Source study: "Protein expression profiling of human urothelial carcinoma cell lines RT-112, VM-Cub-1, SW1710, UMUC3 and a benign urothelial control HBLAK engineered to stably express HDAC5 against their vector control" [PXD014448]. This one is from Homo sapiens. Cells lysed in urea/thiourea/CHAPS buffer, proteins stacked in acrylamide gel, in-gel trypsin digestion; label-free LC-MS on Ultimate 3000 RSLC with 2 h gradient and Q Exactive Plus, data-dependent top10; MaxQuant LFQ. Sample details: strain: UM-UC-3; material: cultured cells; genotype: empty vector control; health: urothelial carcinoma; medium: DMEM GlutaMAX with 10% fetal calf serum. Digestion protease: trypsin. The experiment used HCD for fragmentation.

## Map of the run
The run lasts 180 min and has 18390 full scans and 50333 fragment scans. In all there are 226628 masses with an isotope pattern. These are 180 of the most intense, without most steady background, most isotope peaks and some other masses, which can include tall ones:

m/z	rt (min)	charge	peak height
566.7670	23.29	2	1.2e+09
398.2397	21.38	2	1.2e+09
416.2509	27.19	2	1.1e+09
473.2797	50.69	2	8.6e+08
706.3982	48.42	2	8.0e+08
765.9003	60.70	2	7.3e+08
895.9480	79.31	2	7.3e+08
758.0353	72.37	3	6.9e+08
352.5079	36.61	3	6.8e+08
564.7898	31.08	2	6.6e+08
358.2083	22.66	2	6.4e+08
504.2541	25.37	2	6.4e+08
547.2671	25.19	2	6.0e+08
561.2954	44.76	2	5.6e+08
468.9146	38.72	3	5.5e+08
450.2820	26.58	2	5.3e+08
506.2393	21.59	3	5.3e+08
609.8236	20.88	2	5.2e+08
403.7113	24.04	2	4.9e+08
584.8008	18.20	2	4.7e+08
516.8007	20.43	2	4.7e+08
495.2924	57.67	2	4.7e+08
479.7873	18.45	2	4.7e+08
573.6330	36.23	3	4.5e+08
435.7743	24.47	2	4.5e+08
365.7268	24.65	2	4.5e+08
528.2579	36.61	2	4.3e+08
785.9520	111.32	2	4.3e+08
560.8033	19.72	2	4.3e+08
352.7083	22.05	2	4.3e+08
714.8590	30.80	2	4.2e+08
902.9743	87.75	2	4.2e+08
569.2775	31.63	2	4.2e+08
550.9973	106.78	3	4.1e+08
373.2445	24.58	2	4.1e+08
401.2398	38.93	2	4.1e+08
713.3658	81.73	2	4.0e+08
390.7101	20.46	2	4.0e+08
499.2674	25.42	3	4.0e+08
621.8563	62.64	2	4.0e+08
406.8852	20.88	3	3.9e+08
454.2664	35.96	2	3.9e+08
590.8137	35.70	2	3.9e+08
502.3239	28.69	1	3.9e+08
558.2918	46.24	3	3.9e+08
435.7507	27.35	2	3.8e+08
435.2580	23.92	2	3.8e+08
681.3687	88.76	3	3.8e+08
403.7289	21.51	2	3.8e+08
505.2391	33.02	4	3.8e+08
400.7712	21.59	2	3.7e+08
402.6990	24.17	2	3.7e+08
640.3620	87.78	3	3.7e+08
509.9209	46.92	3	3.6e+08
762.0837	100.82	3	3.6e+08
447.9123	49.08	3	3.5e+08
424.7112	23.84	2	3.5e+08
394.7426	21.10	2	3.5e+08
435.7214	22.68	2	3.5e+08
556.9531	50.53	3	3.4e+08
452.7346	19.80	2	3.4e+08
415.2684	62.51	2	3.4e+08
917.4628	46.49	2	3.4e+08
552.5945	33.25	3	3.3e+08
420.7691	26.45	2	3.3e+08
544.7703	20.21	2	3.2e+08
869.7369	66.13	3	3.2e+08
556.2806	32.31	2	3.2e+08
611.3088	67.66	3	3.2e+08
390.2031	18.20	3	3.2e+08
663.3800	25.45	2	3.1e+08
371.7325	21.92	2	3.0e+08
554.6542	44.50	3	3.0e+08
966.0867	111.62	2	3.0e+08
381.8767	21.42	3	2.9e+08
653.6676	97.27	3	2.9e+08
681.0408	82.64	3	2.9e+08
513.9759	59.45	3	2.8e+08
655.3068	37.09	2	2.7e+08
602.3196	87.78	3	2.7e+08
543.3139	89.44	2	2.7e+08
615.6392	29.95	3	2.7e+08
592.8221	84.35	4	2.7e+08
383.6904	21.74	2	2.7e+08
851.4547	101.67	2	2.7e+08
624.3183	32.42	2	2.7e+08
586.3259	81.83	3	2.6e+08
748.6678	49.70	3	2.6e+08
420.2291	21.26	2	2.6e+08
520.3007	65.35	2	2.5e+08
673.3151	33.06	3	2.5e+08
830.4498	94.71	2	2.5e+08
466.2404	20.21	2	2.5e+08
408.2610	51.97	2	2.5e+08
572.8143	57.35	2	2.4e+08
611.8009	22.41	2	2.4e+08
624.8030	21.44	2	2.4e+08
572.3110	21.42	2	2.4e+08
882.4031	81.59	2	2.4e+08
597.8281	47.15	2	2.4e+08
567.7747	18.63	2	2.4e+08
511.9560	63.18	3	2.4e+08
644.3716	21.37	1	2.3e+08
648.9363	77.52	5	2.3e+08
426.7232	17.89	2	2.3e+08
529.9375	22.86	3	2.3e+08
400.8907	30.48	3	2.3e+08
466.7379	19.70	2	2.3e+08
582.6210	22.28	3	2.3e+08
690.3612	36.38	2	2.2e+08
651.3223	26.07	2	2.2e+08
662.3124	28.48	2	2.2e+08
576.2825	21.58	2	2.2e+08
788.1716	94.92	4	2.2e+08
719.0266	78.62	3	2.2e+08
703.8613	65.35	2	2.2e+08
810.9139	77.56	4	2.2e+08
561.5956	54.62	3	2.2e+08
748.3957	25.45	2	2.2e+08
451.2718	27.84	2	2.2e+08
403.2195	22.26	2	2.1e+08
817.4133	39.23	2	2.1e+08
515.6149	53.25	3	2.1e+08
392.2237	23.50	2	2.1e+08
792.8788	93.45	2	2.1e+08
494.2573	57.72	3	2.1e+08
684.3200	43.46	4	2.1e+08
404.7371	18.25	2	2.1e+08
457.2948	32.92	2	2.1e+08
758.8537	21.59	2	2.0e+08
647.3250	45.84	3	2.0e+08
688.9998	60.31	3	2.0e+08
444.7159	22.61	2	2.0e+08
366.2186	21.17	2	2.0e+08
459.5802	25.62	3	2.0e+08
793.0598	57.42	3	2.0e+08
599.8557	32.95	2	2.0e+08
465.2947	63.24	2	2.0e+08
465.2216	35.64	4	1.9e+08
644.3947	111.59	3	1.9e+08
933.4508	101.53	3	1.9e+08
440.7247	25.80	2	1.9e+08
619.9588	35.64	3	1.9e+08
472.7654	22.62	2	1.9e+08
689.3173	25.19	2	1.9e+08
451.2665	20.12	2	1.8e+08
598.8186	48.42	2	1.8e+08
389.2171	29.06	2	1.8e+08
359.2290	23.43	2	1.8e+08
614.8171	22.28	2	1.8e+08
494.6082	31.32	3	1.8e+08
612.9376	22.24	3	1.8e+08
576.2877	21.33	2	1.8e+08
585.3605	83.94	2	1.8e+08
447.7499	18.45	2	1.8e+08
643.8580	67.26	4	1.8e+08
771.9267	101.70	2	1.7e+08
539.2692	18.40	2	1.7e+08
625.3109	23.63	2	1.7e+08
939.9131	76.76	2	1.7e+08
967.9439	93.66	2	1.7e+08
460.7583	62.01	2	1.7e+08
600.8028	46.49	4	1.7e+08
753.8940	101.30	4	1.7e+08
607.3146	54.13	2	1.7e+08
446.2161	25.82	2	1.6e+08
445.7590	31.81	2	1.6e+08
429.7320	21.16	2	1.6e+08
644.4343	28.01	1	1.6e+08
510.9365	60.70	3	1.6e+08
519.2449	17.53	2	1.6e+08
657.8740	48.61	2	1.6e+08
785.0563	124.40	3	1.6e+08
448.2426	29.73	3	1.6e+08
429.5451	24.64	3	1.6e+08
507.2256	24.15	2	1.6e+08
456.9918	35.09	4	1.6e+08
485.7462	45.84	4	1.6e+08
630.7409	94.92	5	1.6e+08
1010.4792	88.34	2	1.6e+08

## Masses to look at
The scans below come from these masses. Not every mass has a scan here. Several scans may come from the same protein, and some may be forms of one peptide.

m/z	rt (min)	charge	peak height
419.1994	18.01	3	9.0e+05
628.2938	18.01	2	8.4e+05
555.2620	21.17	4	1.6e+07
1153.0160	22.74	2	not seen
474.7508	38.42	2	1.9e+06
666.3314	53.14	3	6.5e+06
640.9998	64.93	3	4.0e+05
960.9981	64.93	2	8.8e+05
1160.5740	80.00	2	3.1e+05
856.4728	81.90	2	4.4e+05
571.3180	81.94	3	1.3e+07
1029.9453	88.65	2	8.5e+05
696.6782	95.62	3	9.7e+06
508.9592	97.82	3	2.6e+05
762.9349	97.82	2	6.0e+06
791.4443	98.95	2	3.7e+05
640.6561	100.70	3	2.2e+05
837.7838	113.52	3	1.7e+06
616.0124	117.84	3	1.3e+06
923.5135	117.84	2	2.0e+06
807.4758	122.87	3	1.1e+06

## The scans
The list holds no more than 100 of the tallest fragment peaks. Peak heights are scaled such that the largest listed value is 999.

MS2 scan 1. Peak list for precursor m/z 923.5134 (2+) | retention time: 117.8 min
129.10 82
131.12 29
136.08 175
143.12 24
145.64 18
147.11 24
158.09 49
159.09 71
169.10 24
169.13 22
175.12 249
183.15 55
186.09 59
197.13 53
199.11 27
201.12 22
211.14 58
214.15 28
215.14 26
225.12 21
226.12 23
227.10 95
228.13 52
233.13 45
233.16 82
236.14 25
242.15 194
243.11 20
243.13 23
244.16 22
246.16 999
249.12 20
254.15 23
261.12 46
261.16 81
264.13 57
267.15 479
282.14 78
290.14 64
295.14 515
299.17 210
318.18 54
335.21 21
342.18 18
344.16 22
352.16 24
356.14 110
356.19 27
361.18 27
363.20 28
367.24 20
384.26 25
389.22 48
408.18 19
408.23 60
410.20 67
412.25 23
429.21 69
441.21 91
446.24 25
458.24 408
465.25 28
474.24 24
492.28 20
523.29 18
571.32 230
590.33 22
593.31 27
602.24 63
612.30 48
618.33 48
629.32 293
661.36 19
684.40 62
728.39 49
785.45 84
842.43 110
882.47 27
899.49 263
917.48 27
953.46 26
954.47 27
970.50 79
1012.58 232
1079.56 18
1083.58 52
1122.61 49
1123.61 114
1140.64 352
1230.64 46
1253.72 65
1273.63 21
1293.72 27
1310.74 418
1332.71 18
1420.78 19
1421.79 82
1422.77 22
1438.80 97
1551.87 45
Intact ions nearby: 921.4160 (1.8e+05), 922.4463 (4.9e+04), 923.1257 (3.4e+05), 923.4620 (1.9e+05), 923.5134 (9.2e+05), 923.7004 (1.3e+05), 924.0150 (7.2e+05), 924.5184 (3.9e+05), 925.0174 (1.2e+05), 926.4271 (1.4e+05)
Interpreted peaks: y1 +R = 175.12, y2 +A = 246.16, y3 +D = 361.18, y4 +P = 458.24, y5 +L = 571.32, y6 +I = 684.40, y7 +T = 785.45, y8 +N = 899.49, y9 +L = 1012.58, y10 +Q = 1140.64, y11 +I = 1253.72, y12 +G = 1310.74, y13 +Q = 1438.80, y14 +L = 1551.87, b2 +FF = 295.14, b3 +L = 408.23, b5 +QG = 593.31, y1-NH3 = 158.09, y3-NH3 = 344.16, y4-NH3 = 441.21, y8-NH3 = 882.47, y10-H2O = 1122.61, y10-NH3 = 1123.61, y12-NH3 = 1293.72, y13-H2O = 1420.78, a2 = 267.15, int. LP-CO = 183.15, int. QG = 186.09, int. TI-H2O = 197.13, int. LP = 211.14, int. LQ-CO = 214.15, int. TI = 215.14, int. LN = 228.13, int. FL-CO = 233.16, int. LQ = 242.15, int. FL = 261.16, int. LQG = 299.17, int. FLQ = 389.22, int. LQGI = 412.25, int. FLQG = 446.24
Best hit: FFLQGIQLNTILPDAR (confidence 0.99)

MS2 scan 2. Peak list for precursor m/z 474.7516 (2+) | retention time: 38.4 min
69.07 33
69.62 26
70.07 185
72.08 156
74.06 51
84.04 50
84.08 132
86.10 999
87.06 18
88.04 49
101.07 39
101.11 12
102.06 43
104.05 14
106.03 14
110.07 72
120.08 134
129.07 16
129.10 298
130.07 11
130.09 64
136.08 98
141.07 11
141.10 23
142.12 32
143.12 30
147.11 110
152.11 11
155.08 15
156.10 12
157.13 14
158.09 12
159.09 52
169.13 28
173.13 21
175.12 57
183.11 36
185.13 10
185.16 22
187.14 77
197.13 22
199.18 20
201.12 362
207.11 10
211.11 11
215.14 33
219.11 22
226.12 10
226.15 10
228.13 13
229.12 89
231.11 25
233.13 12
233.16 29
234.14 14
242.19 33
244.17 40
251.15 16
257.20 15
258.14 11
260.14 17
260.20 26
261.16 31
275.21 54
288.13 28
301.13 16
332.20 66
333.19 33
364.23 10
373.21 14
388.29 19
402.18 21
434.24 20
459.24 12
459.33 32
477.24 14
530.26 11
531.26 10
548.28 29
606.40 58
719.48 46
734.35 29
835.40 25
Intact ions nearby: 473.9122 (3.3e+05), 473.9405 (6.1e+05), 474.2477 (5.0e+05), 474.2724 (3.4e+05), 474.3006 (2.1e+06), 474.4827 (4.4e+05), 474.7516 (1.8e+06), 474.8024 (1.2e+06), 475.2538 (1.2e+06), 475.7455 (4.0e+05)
Interpreted peaks: y1 +K = 147.11, y2 +W = 333.19, y3 +T = 434.24, y4 +N = 548.28, y5 +W = 734.35, y6 +T = 835.40, b2 +IT = 215.14, y1-H2O = 129.10, y1-NH3 = 130.09, y4-H2O = 530.26, y4-NH3 = 531.26, b2-H2O = 197.13, a2 = 187.14, int. TWN = 402.18, T immonium = 74.06, K-NH3 immonium = 84.08, L/I immonium = 86.10, N immonium = 87.06, K immonium = 101.11, W immonium = 159.09
Best hit: ITWNTWK (confidence 0.99)

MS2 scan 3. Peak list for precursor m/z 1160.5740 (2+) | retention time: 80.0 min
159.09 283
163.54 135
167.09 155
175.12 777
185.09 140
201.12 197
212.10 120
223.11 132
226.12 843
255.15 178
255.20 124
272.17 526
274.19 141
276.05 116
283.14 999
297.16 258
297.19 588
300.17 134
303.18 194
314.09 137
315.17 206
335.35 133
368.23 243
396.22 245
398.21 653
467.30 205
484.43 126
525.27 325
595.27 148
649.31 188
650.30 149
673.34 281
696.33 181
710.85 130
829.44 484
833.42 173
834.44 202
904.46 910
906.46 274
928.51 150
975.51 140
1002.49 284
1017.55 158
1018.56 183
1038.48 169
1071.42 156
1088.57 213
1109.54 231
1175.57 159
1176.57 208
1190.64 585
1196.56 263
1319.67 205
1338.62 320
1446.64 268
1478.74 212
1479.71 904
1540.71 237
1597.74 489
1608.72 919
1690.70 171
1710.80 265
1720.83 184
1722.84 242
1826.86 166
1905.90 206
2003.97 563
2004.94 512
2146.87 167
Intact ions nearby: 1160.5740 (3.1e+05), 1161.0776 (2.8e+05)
Interpreted peaks: y3 +H[+57.0215]GK = 398.21, y5 +FQ = 673.34, y7 +GV = 829.44, y8 +V = 928.51, y10 +SC[+57.0215] = 1175.57, y11 +Y = 1338.62, y13 +TT = 1540.71, y14 +G = 1597.74, y15 +L = 1710.80, b3 +GPA = 226.12, b19-NH3 = 1905.90, y10 13C = 1176.57
Best hit: GPAVGIDLGTTYSC[+57.0215]VGVFQH[+57.0215]GK (confidence 0.40); or another sequence or form (confidence 0.60)

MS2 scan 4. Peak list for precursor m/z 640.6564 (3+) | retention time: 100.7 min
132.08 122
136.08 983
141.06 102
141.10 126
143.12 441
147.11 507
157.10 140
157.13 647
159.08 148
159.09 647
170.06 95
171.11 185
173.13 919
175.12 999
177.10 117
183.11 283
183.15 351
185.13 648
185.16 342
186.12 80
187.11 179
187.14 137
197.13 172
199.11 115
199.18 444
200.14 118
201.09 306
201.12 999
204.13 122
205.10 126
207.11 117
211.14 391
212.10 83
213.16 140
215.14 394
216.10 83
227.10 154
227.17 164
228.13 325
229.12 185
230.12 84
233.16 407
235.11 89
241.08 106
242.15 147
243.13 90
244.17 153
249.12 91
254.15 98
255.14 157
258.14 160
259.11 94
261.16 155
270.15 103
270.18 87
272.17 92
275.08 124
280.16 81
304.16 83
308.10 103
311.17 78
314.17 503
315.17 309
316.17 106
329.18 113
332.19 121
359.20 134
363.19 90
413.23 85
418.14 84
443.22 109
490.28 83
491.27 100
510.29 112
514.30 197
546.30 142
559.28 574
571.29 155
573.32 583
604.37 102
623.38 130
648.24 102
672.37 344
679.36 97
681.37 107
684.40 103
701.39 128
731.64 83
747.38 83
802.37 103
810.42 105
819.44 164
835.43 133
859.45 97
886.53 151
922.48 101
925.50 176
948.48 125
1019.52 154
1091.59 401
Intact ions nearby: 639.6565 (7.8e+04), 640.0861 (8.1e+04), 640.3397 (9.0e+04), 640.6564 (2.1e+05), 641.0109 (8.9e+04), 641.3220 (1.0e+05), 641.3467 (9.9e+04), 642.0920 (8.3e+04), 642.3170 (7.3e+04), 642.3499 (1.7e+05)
Interpreted peaks: y1 +R = 175.12, y2 +P = 272.17, y3 +S = 359.20, y5 +AE = 559.28, y6 +I = 672.37, y7 +F = 819.44, y8 +E = 948.48, y9 +A = 1019.52, b2 +LT = 215.14, b8 = 802.37, y2-NH3 = 255.14, b2-H2O = 197.13, a2 = 187.14
Best hit: LTC[+57.0215]EGAVAVAEFIAESPR (confidence 0.99)

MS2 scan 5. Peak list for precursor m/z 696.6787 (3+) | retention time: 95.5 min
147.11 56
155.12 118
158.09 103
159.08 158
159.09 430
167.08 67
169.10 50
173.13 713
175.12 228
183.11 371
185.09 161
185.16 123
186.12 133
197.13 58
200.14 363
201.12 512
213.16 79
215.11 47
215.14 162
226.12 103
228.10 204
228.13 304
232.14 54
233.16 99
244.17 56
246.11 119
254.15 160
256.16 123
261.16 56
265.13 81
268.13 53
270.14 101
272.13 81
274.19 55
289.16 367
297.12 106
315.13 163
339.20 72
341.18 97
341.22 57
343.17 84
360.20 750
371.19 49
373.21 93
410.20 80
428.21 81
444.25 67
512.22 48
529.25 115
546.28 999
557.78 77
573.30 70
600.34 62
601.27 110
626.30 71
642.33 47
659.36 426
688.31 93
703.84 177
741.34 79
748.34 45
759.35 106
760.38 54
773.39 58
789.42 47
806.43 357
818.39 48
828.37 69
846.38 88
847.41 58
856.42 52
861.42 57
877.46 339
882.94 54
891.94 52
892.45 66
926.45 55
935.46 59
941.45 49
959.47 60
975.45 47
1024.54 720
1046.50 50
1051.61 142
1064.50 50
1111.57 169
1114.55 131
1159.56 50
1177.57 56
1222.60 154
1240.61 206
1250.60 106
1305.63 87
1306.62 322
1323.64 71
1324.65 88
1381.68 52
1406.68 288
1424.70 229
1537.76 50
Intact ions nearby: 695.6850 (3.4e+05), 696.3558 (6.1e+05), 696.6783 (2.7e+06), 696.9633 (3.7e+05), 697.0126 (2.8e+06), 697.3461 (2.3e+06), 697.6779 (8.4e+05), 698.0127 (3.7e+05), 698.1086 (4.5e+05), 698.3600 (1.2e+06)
Interpreted peaks: y1 +R = 175.12, y2 +G = 232.14, y3 +G = 289.16, y4 +A = 360.20, y5 +W = 546.28, y6 +L = 659.36, y7 +F = 806.43, y8 +A = 877.46, y9 +F = 1024.54, y10 +S = 1111.57, y11 +E = 1240.61, b2 +LS = 201.12, b10 = 1064.50, y1-NH3 = 158.09, y2-NH3 = 215.11, y3-NH3 = 272.13, y4-NH3 = 343.17, y5-NH3 = 529.25, y5-NH3^2 = 265.13, y6-NH3 = 642.33, y11-H2O = 1222.60, b2-H2O = 183.11, b3-H2O = 254.15, b4-H2O = 341.18, b5-H2O = 428.21, a2 = 173.13, a3 = 244.17, int. SA = 159.08, int. LT-H2O = 197.13, int. LT = 215.14, int. SAS-H2O = 228.10, int. FL-CO = 233.16, int. SAS = 246.11, int. FL = 261.16, W immonium = 159.09
Best hit: LSASSLTM[+57.0215]ESFAFLWAGGR (confidence 0.40); or another sequence or form (confidence 0.60)

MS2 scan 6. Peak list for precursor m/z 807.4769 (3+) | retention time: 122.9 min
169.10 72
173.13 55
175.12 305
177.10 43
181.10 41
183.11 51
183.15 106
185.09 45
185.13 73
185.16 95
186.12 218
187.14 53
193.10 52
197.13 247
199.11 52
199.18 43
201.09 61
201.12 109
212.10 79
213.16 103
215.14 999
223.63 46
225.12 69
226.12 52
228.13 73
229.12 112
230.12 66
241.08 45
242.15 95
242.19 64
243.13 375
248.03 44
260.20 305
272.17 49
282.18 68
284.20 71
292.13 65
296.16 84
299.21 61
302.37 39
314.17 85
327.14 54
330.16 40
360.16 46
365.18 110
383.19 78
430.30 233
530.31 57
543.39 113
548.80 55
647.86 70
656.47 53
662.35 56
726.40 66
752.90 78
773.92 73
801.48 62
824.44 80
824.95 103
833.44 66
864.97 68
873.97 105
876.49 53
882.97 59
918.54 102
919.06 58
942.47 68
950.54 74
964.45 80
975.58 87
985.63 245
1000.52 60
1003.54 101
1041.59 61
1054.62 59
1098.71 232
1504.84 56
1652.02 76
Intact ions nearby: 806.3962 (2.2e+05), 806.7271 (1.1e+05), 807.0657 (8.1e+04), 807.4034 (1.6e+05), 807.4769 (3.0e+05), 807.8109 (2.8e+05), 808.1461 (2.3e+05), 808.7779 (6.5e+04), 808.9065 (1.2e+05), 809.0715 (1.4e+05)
Interpreted peaks: y2 +LK = 260.20, y3^2 +L = 187.14, y4 +G = 430.30, y5 +L = 543.39, y6 +I = 656.47, y9 +ETV = 985.63, y10 +L = 1098.71, y17^2 = 918.54, b2 +EL = 243.13, b3 +A = 314.17, b10 = 1041.59, b16^2 = 833.44, b17^2 +V = 882.97, y2-H2O = 242.19, b2-H2O = 225.12, b3-H2O = 296.16, b4-H2O = 383.19, b15-H2O^2 = 773.92, b16-H2O^2 = 824.44, b17-H2O^2 = 873.97, a2 = 215.14, precursor-H2O^3 = 801.48, int. LS-CO = 173.13, int. LS-H2O = 183.11, int. LA = 185.13, int. VI-CO = 185.16, int. LS = 201.12, int. ASA-H2O = 212.10, int. VI = 213.16, int. ASA = 230.12, int. ILG = 284.20, int. LK[+57.0215] = 299.21, b16-H2O^2 13C = 824.95
Best hit: ELASALK[+57.0215]SALSGHLETVILGLLK (confidence 0.55); or ELASALKSALSGH[+57.0215]LETVILGLLK (confidence 0.15); or another sequence or form (confidence 0.30)
The site of the modification is ambiguous.

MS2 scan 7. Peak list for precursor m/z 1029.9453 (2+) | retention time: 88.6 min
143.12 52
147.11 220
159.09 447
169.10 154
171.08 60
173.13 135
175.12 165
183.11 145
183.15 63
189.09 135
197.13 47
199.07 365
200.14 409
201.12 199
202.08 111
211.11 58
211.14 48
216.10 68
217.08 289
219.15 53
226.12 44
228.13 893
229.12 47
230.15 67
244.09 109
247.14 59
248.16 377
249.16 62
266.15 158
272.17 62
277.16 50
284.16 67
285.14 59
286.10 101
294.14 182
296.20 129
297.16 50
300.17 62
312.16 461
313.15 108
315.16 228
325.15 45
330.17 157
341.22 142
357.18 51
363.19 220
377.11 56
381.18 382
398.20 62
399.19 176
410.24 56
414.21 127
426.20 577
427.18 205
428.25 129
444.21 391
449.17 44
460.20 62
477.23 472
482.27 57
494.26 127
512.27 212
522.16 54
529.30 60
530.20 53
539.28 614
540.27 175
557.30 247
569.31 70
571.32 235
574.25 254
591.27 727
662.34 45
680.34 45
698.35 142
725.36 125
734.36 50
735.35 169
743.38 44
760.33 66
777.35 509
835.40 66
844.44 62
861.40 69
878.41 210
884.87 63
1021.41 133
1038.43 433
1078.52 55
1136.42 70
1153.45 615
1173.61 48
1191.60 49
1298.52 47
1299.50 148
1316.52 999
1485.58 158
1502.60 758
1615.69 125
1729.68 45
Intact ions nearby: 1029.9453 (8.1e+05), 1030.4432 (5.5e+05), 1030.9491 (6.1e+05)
Interpreted peaks: y1 +K = 147.11, y2 +T = 248.16, y3 +D = 363.19, y4 +N = 477.23, y5 +N = 591.27, y6 +W = 777.35, y7 +T = 878.41, y8 +C[+57.0215] = 1038.43, y9 +D = 1153.45, y10 +Y = 1316.52, y11 +W = 1502.60, y12 +L = 1615.69, b2 +ES = 217.08, b3 +L = 330.17, b4 +N = 444.21, b5 +L = 557.30, b6 +W = 743.38, y2-H2O = 230.15, y4-NH3 = 460.20, y5-NH3 = 574.25, y6-NH3 = 760.33, y9-NH3 = 1136.42, y10-H2O = 1298.52, y10-NH3 = 1299.50, y11-NH3 = 1485.58, b2-H2O = 199.07, b3-H2O = 312.16, b4-H2O = 426.20, b4-NH3 = 427.18, b5-H2O = 539.28, b5-NH3 = 540.27, b6-H2O = 725.36, a2 = 189.09, a5 = 529.30, int. SL-CO = 173.13, int. SL-H2O = 183.11, int. LN-CO = 200.14, int. SL = 201.12, int. LN = 228.13, int. LW-CO = 272.17, int. SLN-H2O = 297.16, int. LW = 300.17, int. SLN = 315.16, int. LNL = 341.22, int. DC[+57.0215]T = 377.11, int. NLW = 414.21, int. SLNL = 428.25, int. WNND = 530.20, W immonium = 159.09
Best hit: ESLNLWYDC[+57.0215]TWNNDTK (confidence 0.99)

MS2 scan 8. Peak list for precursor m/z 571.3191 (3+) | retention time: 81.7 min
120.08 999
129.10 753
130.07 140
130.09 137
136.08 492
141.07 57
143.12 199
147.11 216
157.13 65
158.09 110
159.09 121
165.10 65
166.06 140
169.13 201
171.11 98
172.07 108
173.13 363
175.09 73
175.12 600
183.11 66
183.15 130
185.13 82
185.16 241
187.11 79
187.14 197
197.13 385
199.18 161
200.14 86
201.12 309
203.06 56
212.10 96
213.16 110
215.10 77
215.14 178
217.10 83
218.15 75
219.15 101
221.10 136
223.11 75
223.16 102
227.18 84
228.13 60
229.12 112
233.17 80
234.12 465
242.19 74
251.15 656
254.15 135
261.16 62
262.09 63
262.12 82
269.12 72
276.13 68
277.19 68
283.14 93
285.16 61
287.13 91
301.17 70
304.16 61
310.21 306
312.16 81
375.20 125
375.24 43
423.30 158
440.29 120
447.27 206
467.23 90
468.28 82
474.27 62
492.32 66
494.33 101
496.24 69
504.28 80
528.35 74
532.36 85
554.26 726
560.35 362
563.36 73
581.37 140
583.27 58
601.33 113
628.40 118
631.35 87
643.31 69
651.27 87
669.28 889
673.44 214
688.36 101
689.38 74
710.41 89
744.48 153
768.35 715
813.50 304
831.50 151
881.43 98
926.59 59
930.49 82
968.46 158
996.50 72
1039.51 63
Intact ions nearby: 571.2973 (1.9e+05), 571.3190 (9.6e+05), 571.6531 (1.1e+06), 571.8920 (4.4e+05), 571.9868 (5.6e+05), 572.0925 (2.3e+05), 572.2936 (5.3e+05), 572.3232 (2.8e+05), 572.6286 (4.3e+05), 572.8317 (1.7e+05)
Interpreted peaks: y1 +R = 175.12, y2 +E = 304.16, y3 +Y = 467.23, y4 +S = 554.26, y5 +D = 669.28, y6 +V = 768.35, y7 +I = 881.43, y8 +S = 968.46, y9 +A = 1039.51, b2 +LH = 251.15, b4 +PV = 447.27, b5 +I = 560.35, b6 +L = 673.44, b7 +A = 744.48, b8 +S = 831.50, y1-NH3 = 158.09, y2-NH3 = 287.13, y5-H2O = 651.27, b8-H2O = 813.50, b9-H2O = 926.59, a2 = 223.16, a5 = 532.36, int. PVI = 310.21, int. PVIL = 423.30, int. PVILA = 494.33, int. PVILAS = 581.37, Y immonium = 136.08
Best hit: LHPVILASIVDSYER (confidence 0.99)

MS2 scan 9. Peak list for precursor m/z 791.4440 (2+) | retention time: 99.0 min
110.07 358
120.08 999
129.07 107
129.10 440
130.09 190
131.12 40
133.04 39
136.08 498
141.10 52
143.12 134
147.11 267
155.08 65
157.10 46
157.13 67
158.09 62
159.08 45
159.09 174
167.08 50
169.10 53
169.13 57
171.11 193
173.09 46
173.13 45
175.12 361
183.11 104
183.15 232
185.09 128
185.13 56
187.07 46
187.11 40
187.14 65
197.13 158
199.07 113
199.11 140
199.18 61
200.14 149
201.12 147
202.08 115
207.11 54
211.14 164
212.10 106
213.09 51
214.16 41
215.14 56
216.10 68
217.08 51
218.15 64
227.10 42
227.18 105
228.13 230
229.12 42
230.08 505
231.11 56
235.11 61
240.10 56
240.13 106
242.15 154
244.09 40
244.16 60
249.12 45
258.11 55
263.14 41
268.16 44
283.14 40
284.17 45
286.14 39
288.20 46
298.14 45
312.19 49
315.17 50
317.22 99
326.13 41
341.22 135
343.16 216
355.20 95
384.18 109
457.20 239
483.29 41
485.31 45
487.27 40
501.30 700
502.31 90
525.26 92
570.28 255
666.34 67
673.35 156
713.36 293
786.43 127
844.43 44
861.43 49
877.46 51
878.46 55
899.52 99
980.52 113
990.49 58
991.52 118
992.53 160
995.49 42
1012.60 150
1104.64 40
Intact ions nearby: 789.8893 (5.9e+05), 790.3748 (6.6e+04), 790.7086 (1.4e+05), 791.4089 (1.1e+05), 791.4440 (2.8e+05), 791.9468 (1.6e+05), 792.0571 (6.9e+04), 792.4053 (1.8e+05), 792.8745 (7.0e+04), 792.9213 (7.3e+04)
Interpreted peaks: y1 +K = 147.11, y2 +A = 218.15, y3 +V = 317.22, y5 +PS = 501.30, y7 +GD = 673.35, y8 +I = 786.43, y9 +L = 899.52, y10 +L = 1012.60, b2 +[+57.0215]-GD = 230.08, b3 +I = 343.16, b4 +N = 457.20, b5 +I = 570.28, y1-H2O = 129.10, y1-NH3 = 130.09, y2-H2O = 200.14, y2-NH3 = 201.12, y5-H2O = 483.29, b6-NH3 = 666.34, a2 = 202.08, a3 = 315.17, int. IGD = 286.14, int. INI = 341.22, int. PSVA = 355.20
Best hit: [+57.0215]-GDINILLIGDPSVAK (confidence 0.75); or another sequence or form (confidence 0.25)

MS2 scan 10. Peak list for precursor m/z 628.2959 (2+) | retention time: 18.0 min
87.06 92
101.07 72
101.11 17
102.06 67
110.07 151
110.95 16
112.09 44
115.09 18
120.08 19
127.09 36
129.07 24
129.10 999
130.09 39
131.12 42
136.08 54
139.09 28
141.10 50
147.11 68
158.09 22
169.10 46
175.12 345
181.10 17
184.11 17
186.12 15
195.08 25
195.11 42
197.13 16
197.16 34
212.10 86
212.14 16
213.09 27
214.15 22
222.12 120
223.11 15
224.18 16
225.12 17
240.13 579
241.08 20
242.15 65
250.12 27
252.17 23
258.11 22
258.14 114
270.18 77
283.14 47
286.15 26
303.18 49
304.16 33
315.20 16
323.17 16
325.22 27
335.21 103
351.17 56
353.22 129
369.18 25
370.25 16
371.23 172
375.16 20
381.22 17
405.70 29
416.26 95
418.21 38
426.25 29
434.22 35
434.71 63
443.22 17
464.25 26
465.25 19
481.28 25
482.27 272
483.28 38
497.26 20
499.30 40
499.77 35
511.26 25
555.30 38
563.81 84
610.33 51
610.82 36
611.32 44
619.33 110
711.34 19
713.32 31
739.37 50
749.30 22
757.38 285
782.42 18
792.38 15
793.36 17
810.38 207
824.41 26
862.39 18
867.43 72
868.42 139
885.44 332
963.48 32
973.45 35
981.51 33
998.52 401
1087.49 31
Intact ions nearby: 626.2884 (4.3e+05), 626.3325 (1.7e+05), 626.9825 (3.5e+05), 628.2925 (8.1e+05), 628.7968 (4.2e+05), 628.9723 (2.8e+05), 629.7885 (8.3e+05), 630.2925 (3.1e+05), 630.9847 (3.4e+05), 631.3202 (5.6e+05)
Interpreted peaks: y1 +R = 175.12, y7 = 810.38, y7^2 = 405.70, y8 +Y = 973.45, y9 +N = 1087.49, b2 +AP = 169.10, b3 +N = 283.14, y1-NH3 = 158.09, y7-H2O = 792.38, y7-NH3 = 793.36, a2 = 141.10, N immonium = 87.06, E immonium = 102.06, H immonium = 110.07, R-NH3 immonium = 112.09, Y immonium = 136.08
Best hit: APNYPTEGNHR (confidence 0.90)

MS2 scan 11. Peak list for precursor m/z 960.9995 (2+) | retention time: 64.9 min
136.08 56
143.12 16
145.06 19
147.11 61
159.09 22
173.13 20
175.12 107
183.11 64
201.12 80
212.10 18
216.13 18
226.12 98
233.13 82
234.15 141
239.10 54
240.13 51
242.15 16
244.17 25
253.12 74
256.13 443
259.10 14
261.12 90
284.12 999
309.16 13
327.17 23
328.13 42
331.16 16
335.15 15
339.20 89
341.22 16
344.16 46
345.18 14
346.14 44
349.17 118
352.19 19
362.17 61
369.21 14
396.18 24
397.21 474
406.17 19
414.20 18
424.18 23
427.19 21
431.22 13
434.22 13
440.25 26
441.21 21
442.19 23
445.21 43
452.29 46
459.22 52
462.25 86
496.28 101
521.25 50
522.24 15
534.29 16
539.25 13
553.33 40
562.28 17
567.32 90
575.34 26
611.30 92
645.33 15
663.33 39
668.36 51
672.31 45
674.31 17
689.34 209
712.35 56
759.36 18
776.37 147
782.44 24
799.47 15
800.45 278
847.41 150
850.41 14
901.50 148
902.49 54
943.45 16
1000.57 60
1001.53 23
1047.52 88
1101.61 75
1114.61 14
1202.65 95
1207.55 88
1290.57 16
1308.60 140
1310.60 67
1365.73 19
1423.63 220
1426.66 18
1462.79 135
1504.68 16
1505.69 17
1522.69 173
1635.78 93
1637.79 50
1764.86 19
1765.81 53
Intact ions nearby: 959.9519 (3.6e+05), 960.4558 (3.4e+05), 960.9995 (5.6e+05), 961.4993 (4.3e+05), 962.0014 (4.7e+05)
Interpreted peaks: y1 +K = 147.11, y2 +S = 234.15, y3 +N[+0.9840] = 349.17, y4 +I = 462.25, y5 +I = 575.34, y7 +PQ = 800.45, y8 +T = 901.50, y9 +V = 1000.57, y10 +T = 1101.61, y11 +T = 1202.65, y12 +Y = 1365.73, y13 +P = 1462.79, b2 +LS = 201.12, b4 +GS = 345.18, b5 +N = 459.22, y2-H2O = 216.13, y3-H2O = 331.16, y7-H2O = 782.44, b2-H2O = 183.11, b3-H2O = 240.13, b4-H2O = 327.17, b5-H2O = 441.21, b5-NH3 = 442.19, b6-NH3 = 539.25, a2 = 173.13, a5 = 431.22, int. GSN = 259.10, int. PQI = 339.20, int. PYT-H2O = 344.16, int. SGSN = 346.14, int. PYT = 362.17, int. TPQI = 440.25, int. PQII = 452.29, int. PYTTV = 562.28, int. PQIIN[+0.9840] = 567.32, int. PYTTVT = 663.33, Y immonium = 136.08
Best hit: LSGSNPYTTVTPQIIN[+0.9840]SK (confidence 0.99)

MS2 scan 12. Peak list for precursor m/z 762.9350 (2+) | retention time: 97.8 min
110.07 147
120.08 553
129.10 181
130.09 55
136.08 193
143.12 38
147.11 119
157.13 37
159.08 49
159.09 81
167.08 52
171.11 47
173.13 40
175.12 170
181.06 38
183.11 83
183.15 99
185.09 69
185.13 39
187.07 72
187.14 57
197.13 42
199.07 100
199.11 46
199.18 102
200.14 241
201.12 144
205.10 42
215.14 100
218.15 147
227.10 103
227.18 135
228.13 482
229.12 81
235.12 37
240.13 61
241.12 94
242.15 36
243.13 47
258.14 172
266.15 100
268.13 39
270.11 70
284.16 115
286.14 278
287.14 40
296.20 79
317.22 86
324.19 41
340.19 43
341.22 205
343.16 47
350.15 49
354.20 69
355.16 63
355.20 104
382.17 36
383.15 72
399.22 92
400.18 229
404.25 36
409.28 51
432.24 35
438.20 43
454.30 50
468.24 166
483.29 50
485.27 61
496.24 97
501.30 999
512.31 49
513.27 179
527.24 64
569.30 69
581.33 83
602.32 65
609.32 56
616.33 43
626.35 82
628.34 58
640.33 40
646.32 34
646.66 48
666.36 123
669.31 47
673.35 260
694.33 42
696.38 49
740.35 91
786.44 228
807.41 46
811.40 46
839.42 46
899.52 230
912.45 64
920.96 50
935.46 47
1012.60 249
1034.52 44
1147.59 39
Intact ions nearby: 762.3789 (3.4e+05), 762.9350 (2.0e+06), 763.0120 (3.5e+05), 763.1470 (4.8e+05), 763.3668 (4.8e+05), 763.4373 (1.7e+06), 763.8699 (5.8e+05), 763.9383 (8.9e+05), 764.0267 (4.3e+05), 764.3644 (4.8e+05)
Interpreted peaks: y1 +K = 147.11, y2 +A = 218.15, y3 +V = 317.22, y4 +S = 404.25, y5 +P = 501.30, y6 +D = 616.33, y7 +G = 673.35, y8 +I = 786.44, y9 +L = 899.52, y10 +L = 1012.60, b3 +GDI = 286.14, b4 +N = 400.18, b5 +I = 513.27, b6 +L = 626.35, y1-H2O = 129.10, y1-NH3 = 130.09, y2-H2O = 200.14, y2-NH3 = 201.12, y5-H2O = 483.29, b3-H2O = 268.13, b4-H2O = 382.17, b4-NH3 = 383.15, b5-NH3 = 496.24, b6-NH3 = 609.32, a3 = 258.14, a5 = 485.27, int. PSV-H2O = 266.15, int. GDP = 270.11, int. PSV = 284.16, int. INI = 341.22, int. DIN = 343.16, int. PSVA = 355.20, int. LIGD = 399.22, int. INIL = 454.30
Best hit: GDINILLIGDPSVAK (confidence 0.99)

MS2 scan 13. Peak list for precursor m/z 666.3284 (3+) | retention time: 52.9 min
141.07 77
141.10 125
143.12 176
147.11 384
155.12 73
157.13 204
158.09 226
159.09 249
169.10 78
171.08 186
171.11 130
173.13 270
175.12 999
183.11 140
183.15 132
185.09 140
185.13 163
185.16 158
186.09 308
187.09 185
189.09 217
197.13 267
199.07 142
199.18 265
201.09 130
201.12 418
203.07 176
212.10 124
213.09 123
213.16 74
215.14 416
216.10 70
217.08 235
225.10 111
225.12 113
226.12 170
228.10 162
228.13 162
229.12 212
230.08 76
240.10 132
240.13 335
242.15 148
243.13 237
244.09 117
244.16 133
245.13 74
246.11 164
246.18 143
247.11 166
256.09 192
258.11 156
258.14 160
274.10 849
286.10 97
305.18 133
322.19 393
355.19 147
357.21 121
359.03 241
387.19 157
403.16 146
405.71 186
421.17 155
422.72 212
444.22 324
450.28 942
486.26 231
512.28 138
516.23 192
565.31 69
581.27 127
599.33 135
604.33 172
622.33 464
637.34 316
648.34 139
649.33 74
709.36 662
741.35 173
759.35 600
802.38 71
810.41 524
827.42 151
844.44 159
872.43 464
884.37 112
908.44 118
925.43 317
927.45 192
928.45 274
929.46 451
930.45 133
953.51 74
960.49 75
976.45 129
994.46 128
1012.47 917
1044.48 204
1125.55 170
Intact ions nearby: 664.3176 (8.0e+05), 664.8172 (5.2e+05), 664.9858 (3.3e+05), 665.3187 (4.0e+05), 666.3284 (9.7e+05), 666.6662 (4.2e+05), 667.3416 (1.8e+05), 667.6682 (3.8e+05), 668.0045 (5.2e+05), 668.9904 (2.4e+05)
Interpreted peaks: y1 +K = 147.11, y3 +FR = 450.28, y4 +D = 565.31, y5 +G = 622.33, y6 +S = 709.36, y6^2 = 355.19, y7 +T = 810.41, y7^2 = 405.71, y8 +D = 925.43, y9 +S = 1012.47, y10 +I = 1125.55, b2 +[+57.0215]-TD = 274.10, b3 +L = 387.19, b4 +E = 516.23, b6 +KD = 759.35, b7 +I = 872.43, y9-H2O = 994.46, b2-H2O = 256.09, a2 = 246.11, a7 = 844.44, int. KDI = 357.21
Best hit: [+57.0215]-TDLEKDIISDTSGDFRK (confidence 0.75); or another sequence or form (confidence 0.25)

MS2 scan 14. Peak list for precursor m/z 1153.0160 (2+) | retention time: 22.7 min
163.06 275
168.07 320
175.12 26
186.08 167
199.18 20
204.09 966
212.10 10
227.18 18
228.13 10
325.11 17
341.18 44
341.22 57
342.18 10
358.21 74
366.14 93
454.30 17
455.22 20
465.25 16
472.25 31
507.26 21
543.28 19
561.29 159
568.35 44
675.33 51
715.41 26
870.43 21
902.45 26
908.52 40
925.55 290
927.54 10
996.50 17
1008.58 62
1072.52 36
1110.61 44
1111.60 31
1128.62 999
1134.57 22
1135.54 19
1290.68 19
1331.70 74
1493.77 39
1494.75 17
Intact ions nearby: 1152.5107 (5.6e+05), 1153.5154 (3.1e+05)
Interpreted peaks: y3 +PNK = 358.21, y4 +N = 472.25, b2 +LL = 227.18, b3 +N = 341.22, b4 +I = 454.30, b5 +N = 568.35, y3-NH3 = 341.18, y4-NH3 = 455.22, a2 = 199.18, ox HexNAc-2H2O = 168.07, ox HexNAc-H2O = 186.08, ox HexNAc = 204.09, ox HexHexNAc = 366.14, Y0 = 925.55, Y1 = 1128.62, Y2 = 1331.70, Y3 = 1493.77, int. NP = 212.10, int. LN = 228.13, int. NIN = 342.18
Best hit: LLNINPN[+1378.4757]K as its M+1 isotope (confidence 0.90)

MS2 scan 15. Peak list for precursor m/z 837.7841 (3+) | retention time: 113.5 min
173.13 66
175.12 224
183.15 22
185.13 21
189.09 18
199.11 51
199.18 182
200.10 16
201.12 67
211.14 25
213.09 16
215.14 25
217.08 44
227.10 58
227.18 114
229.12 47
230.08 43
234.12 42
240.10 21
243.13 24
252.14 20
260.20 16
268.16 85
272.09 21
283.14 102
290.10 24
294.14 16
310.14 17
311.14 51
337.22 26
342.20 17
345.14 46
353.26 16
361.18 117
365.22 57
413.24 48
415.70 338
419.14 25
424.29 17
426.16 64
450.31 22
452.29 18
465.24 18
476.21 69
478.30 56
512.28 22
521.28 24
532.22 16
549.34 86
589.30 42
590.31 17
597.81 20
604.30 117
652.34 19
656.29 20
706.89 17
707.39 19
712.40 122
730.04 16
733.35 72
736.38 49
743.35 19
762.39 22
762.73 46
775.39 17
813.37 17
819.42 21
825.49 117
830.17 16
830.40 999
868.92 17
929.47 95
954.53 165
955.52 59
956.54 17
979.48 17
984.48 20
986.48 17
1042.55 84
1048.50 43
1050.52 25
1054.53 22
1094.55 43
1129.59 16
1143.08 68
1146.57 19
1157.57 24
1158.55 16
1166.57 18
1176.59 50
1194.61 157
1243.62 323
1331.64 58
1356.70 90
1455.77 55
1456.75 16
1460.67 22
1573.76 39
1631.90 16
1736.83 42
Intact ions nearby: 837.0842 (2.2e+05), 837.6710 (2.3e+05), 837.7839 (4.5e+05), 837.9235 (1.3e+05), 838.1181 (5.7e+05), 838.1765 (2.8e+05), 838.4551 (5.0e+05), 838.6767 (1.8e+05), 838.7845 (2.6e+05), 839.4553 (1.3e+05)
Interpreted peaks: y1 +R = 175.12, y3 +AD = 361.18, y4 +D = 476.21, y5 +K = 604.30, y6 +E = 733.35, y7 +P = 830.40, y7^2 = 415.70, y8 +V = 929.47, y8^2 = 465.24, y9 +L = 1042.55, y10 +D = 1157.57, y12 +SS = 1331.64, y13 +E = 1460.67, y14 +L = 1573.76, y15 +Y = 1736.83, y15^2 = 868.92, y20^2 = 1094.55, y20^3 = 730.04, y21^2 +P = 1143.08, y21^3 = 762.39, b2 +IL = 227.18, b5 +PPG = 478.30, y5-NH3^2 = 294.14, y7-NH3 = 813.37, a2 = 199.18, a5 = 450.31, int. LP-CO = 183.15, int. LA = 185.13, int. ES-CO = 189.09, int. PE-CO = 199.11, int. DL-CO = 201.12, int. LP = 211.14, int. LE-CO = 215.14, int. ES = 217.08, int. PE = 227.10, int. DL = 229.12, int. LE = 243.13, int. PPG = 252.14, int. PGL = 268.16, int. SSD-H2O = 272.09, int. SSD = 290.10, int. LPPG = 365.22, int. ESSD = 419.14, int. PGLLA = 452.29, int. PPGLLA = 549.34, y21^3 13C = 762.73
Best hit: ILPPGLLAYLESSDLVPEKDADR (confidence 0.99)

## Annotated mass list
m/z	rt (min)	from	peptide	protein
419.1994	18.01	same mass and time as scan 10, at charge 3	APNYPTEGNHR	NIF3L1
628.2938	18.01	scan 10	APNYPTEGNHR	NIF3L1
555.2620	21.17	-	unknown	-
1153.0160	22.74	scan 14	LLNINPN[+1378.4757]K as its M+1 isotope	LAMP1
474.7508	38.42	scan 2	ITWNTWK	NIF3L1
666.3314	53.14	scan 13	[+57.0215]-TDLEKDIISDTSGDFRK (uncertain)	ANXA2 (or a close relative), if the peptide is right
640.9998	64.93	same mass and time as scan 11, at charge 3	LSGSNPYTTVTPQIIN[+0.9840]SK	ACTN4
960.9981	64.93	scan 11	LSGSNPYTTVTPQIIN[+0.9840]SK	ACTN4
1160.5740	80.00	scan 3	GPAVGIDLGTTYSC[+57.0215]VGVFQH[+57.0215]GK (only a guess)	HSPA8, if the peptide is right
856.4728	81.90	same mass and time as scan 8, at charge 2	LHPVILASIVDSYER	EIF3F
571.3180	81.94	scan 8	LHPVILASIVDSYER	EIF3F
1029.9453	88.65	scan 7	ESLNLWYDC[+57.0215]TWNNDTK	EMP3
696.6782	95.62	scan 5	LSASSLTM[+57.0215]ESFAFLWAGGR (only a guess)	HNRNPU, if the peptide is right
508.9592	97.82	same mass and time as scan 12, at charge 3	GDINILLIGDPSVAK	MCM3
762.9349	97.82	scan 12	GDINILLIGDPSVAK	MCM3
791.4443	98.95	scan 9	[+57.0215]-GDINILLIGDPSVAK (uncertain)	MCM3, if the peptide is right
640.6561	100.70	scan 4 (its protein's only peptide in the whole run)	LTC[+57.0215]EGAVAVAEFIAESPR	PPP1R37 (rests on one peptide)
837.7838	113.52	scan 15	ILPPGLLAYLESSDLVPEKDADR	DNAJC13
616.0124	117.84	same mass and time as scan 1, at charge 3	FFLQGIQLNTILPDAR	LAMP1
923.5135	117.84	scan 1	FFLQGIQLNTILPDAR	LAMP1
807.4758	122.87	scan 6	ELASALK[+57.0215]SALSGHLETVILGLLK (uncertain)	ANXA2 (or a close relative), if the peptide is right

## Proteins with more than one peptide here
- Scans 1 and 14: 2 peptides of Lysosome-associated membrane glycoprotein 1 (LAMP1, P11279). These scans cover residues 255-262 and 299-314 of its 417 residues.
- Scans 2 and 10: 2 peptides of NIF3-like protein 1 (NIF3L1, Q9GZT8). These scans cover residues 103-109 and 158-168 of its 377 residues.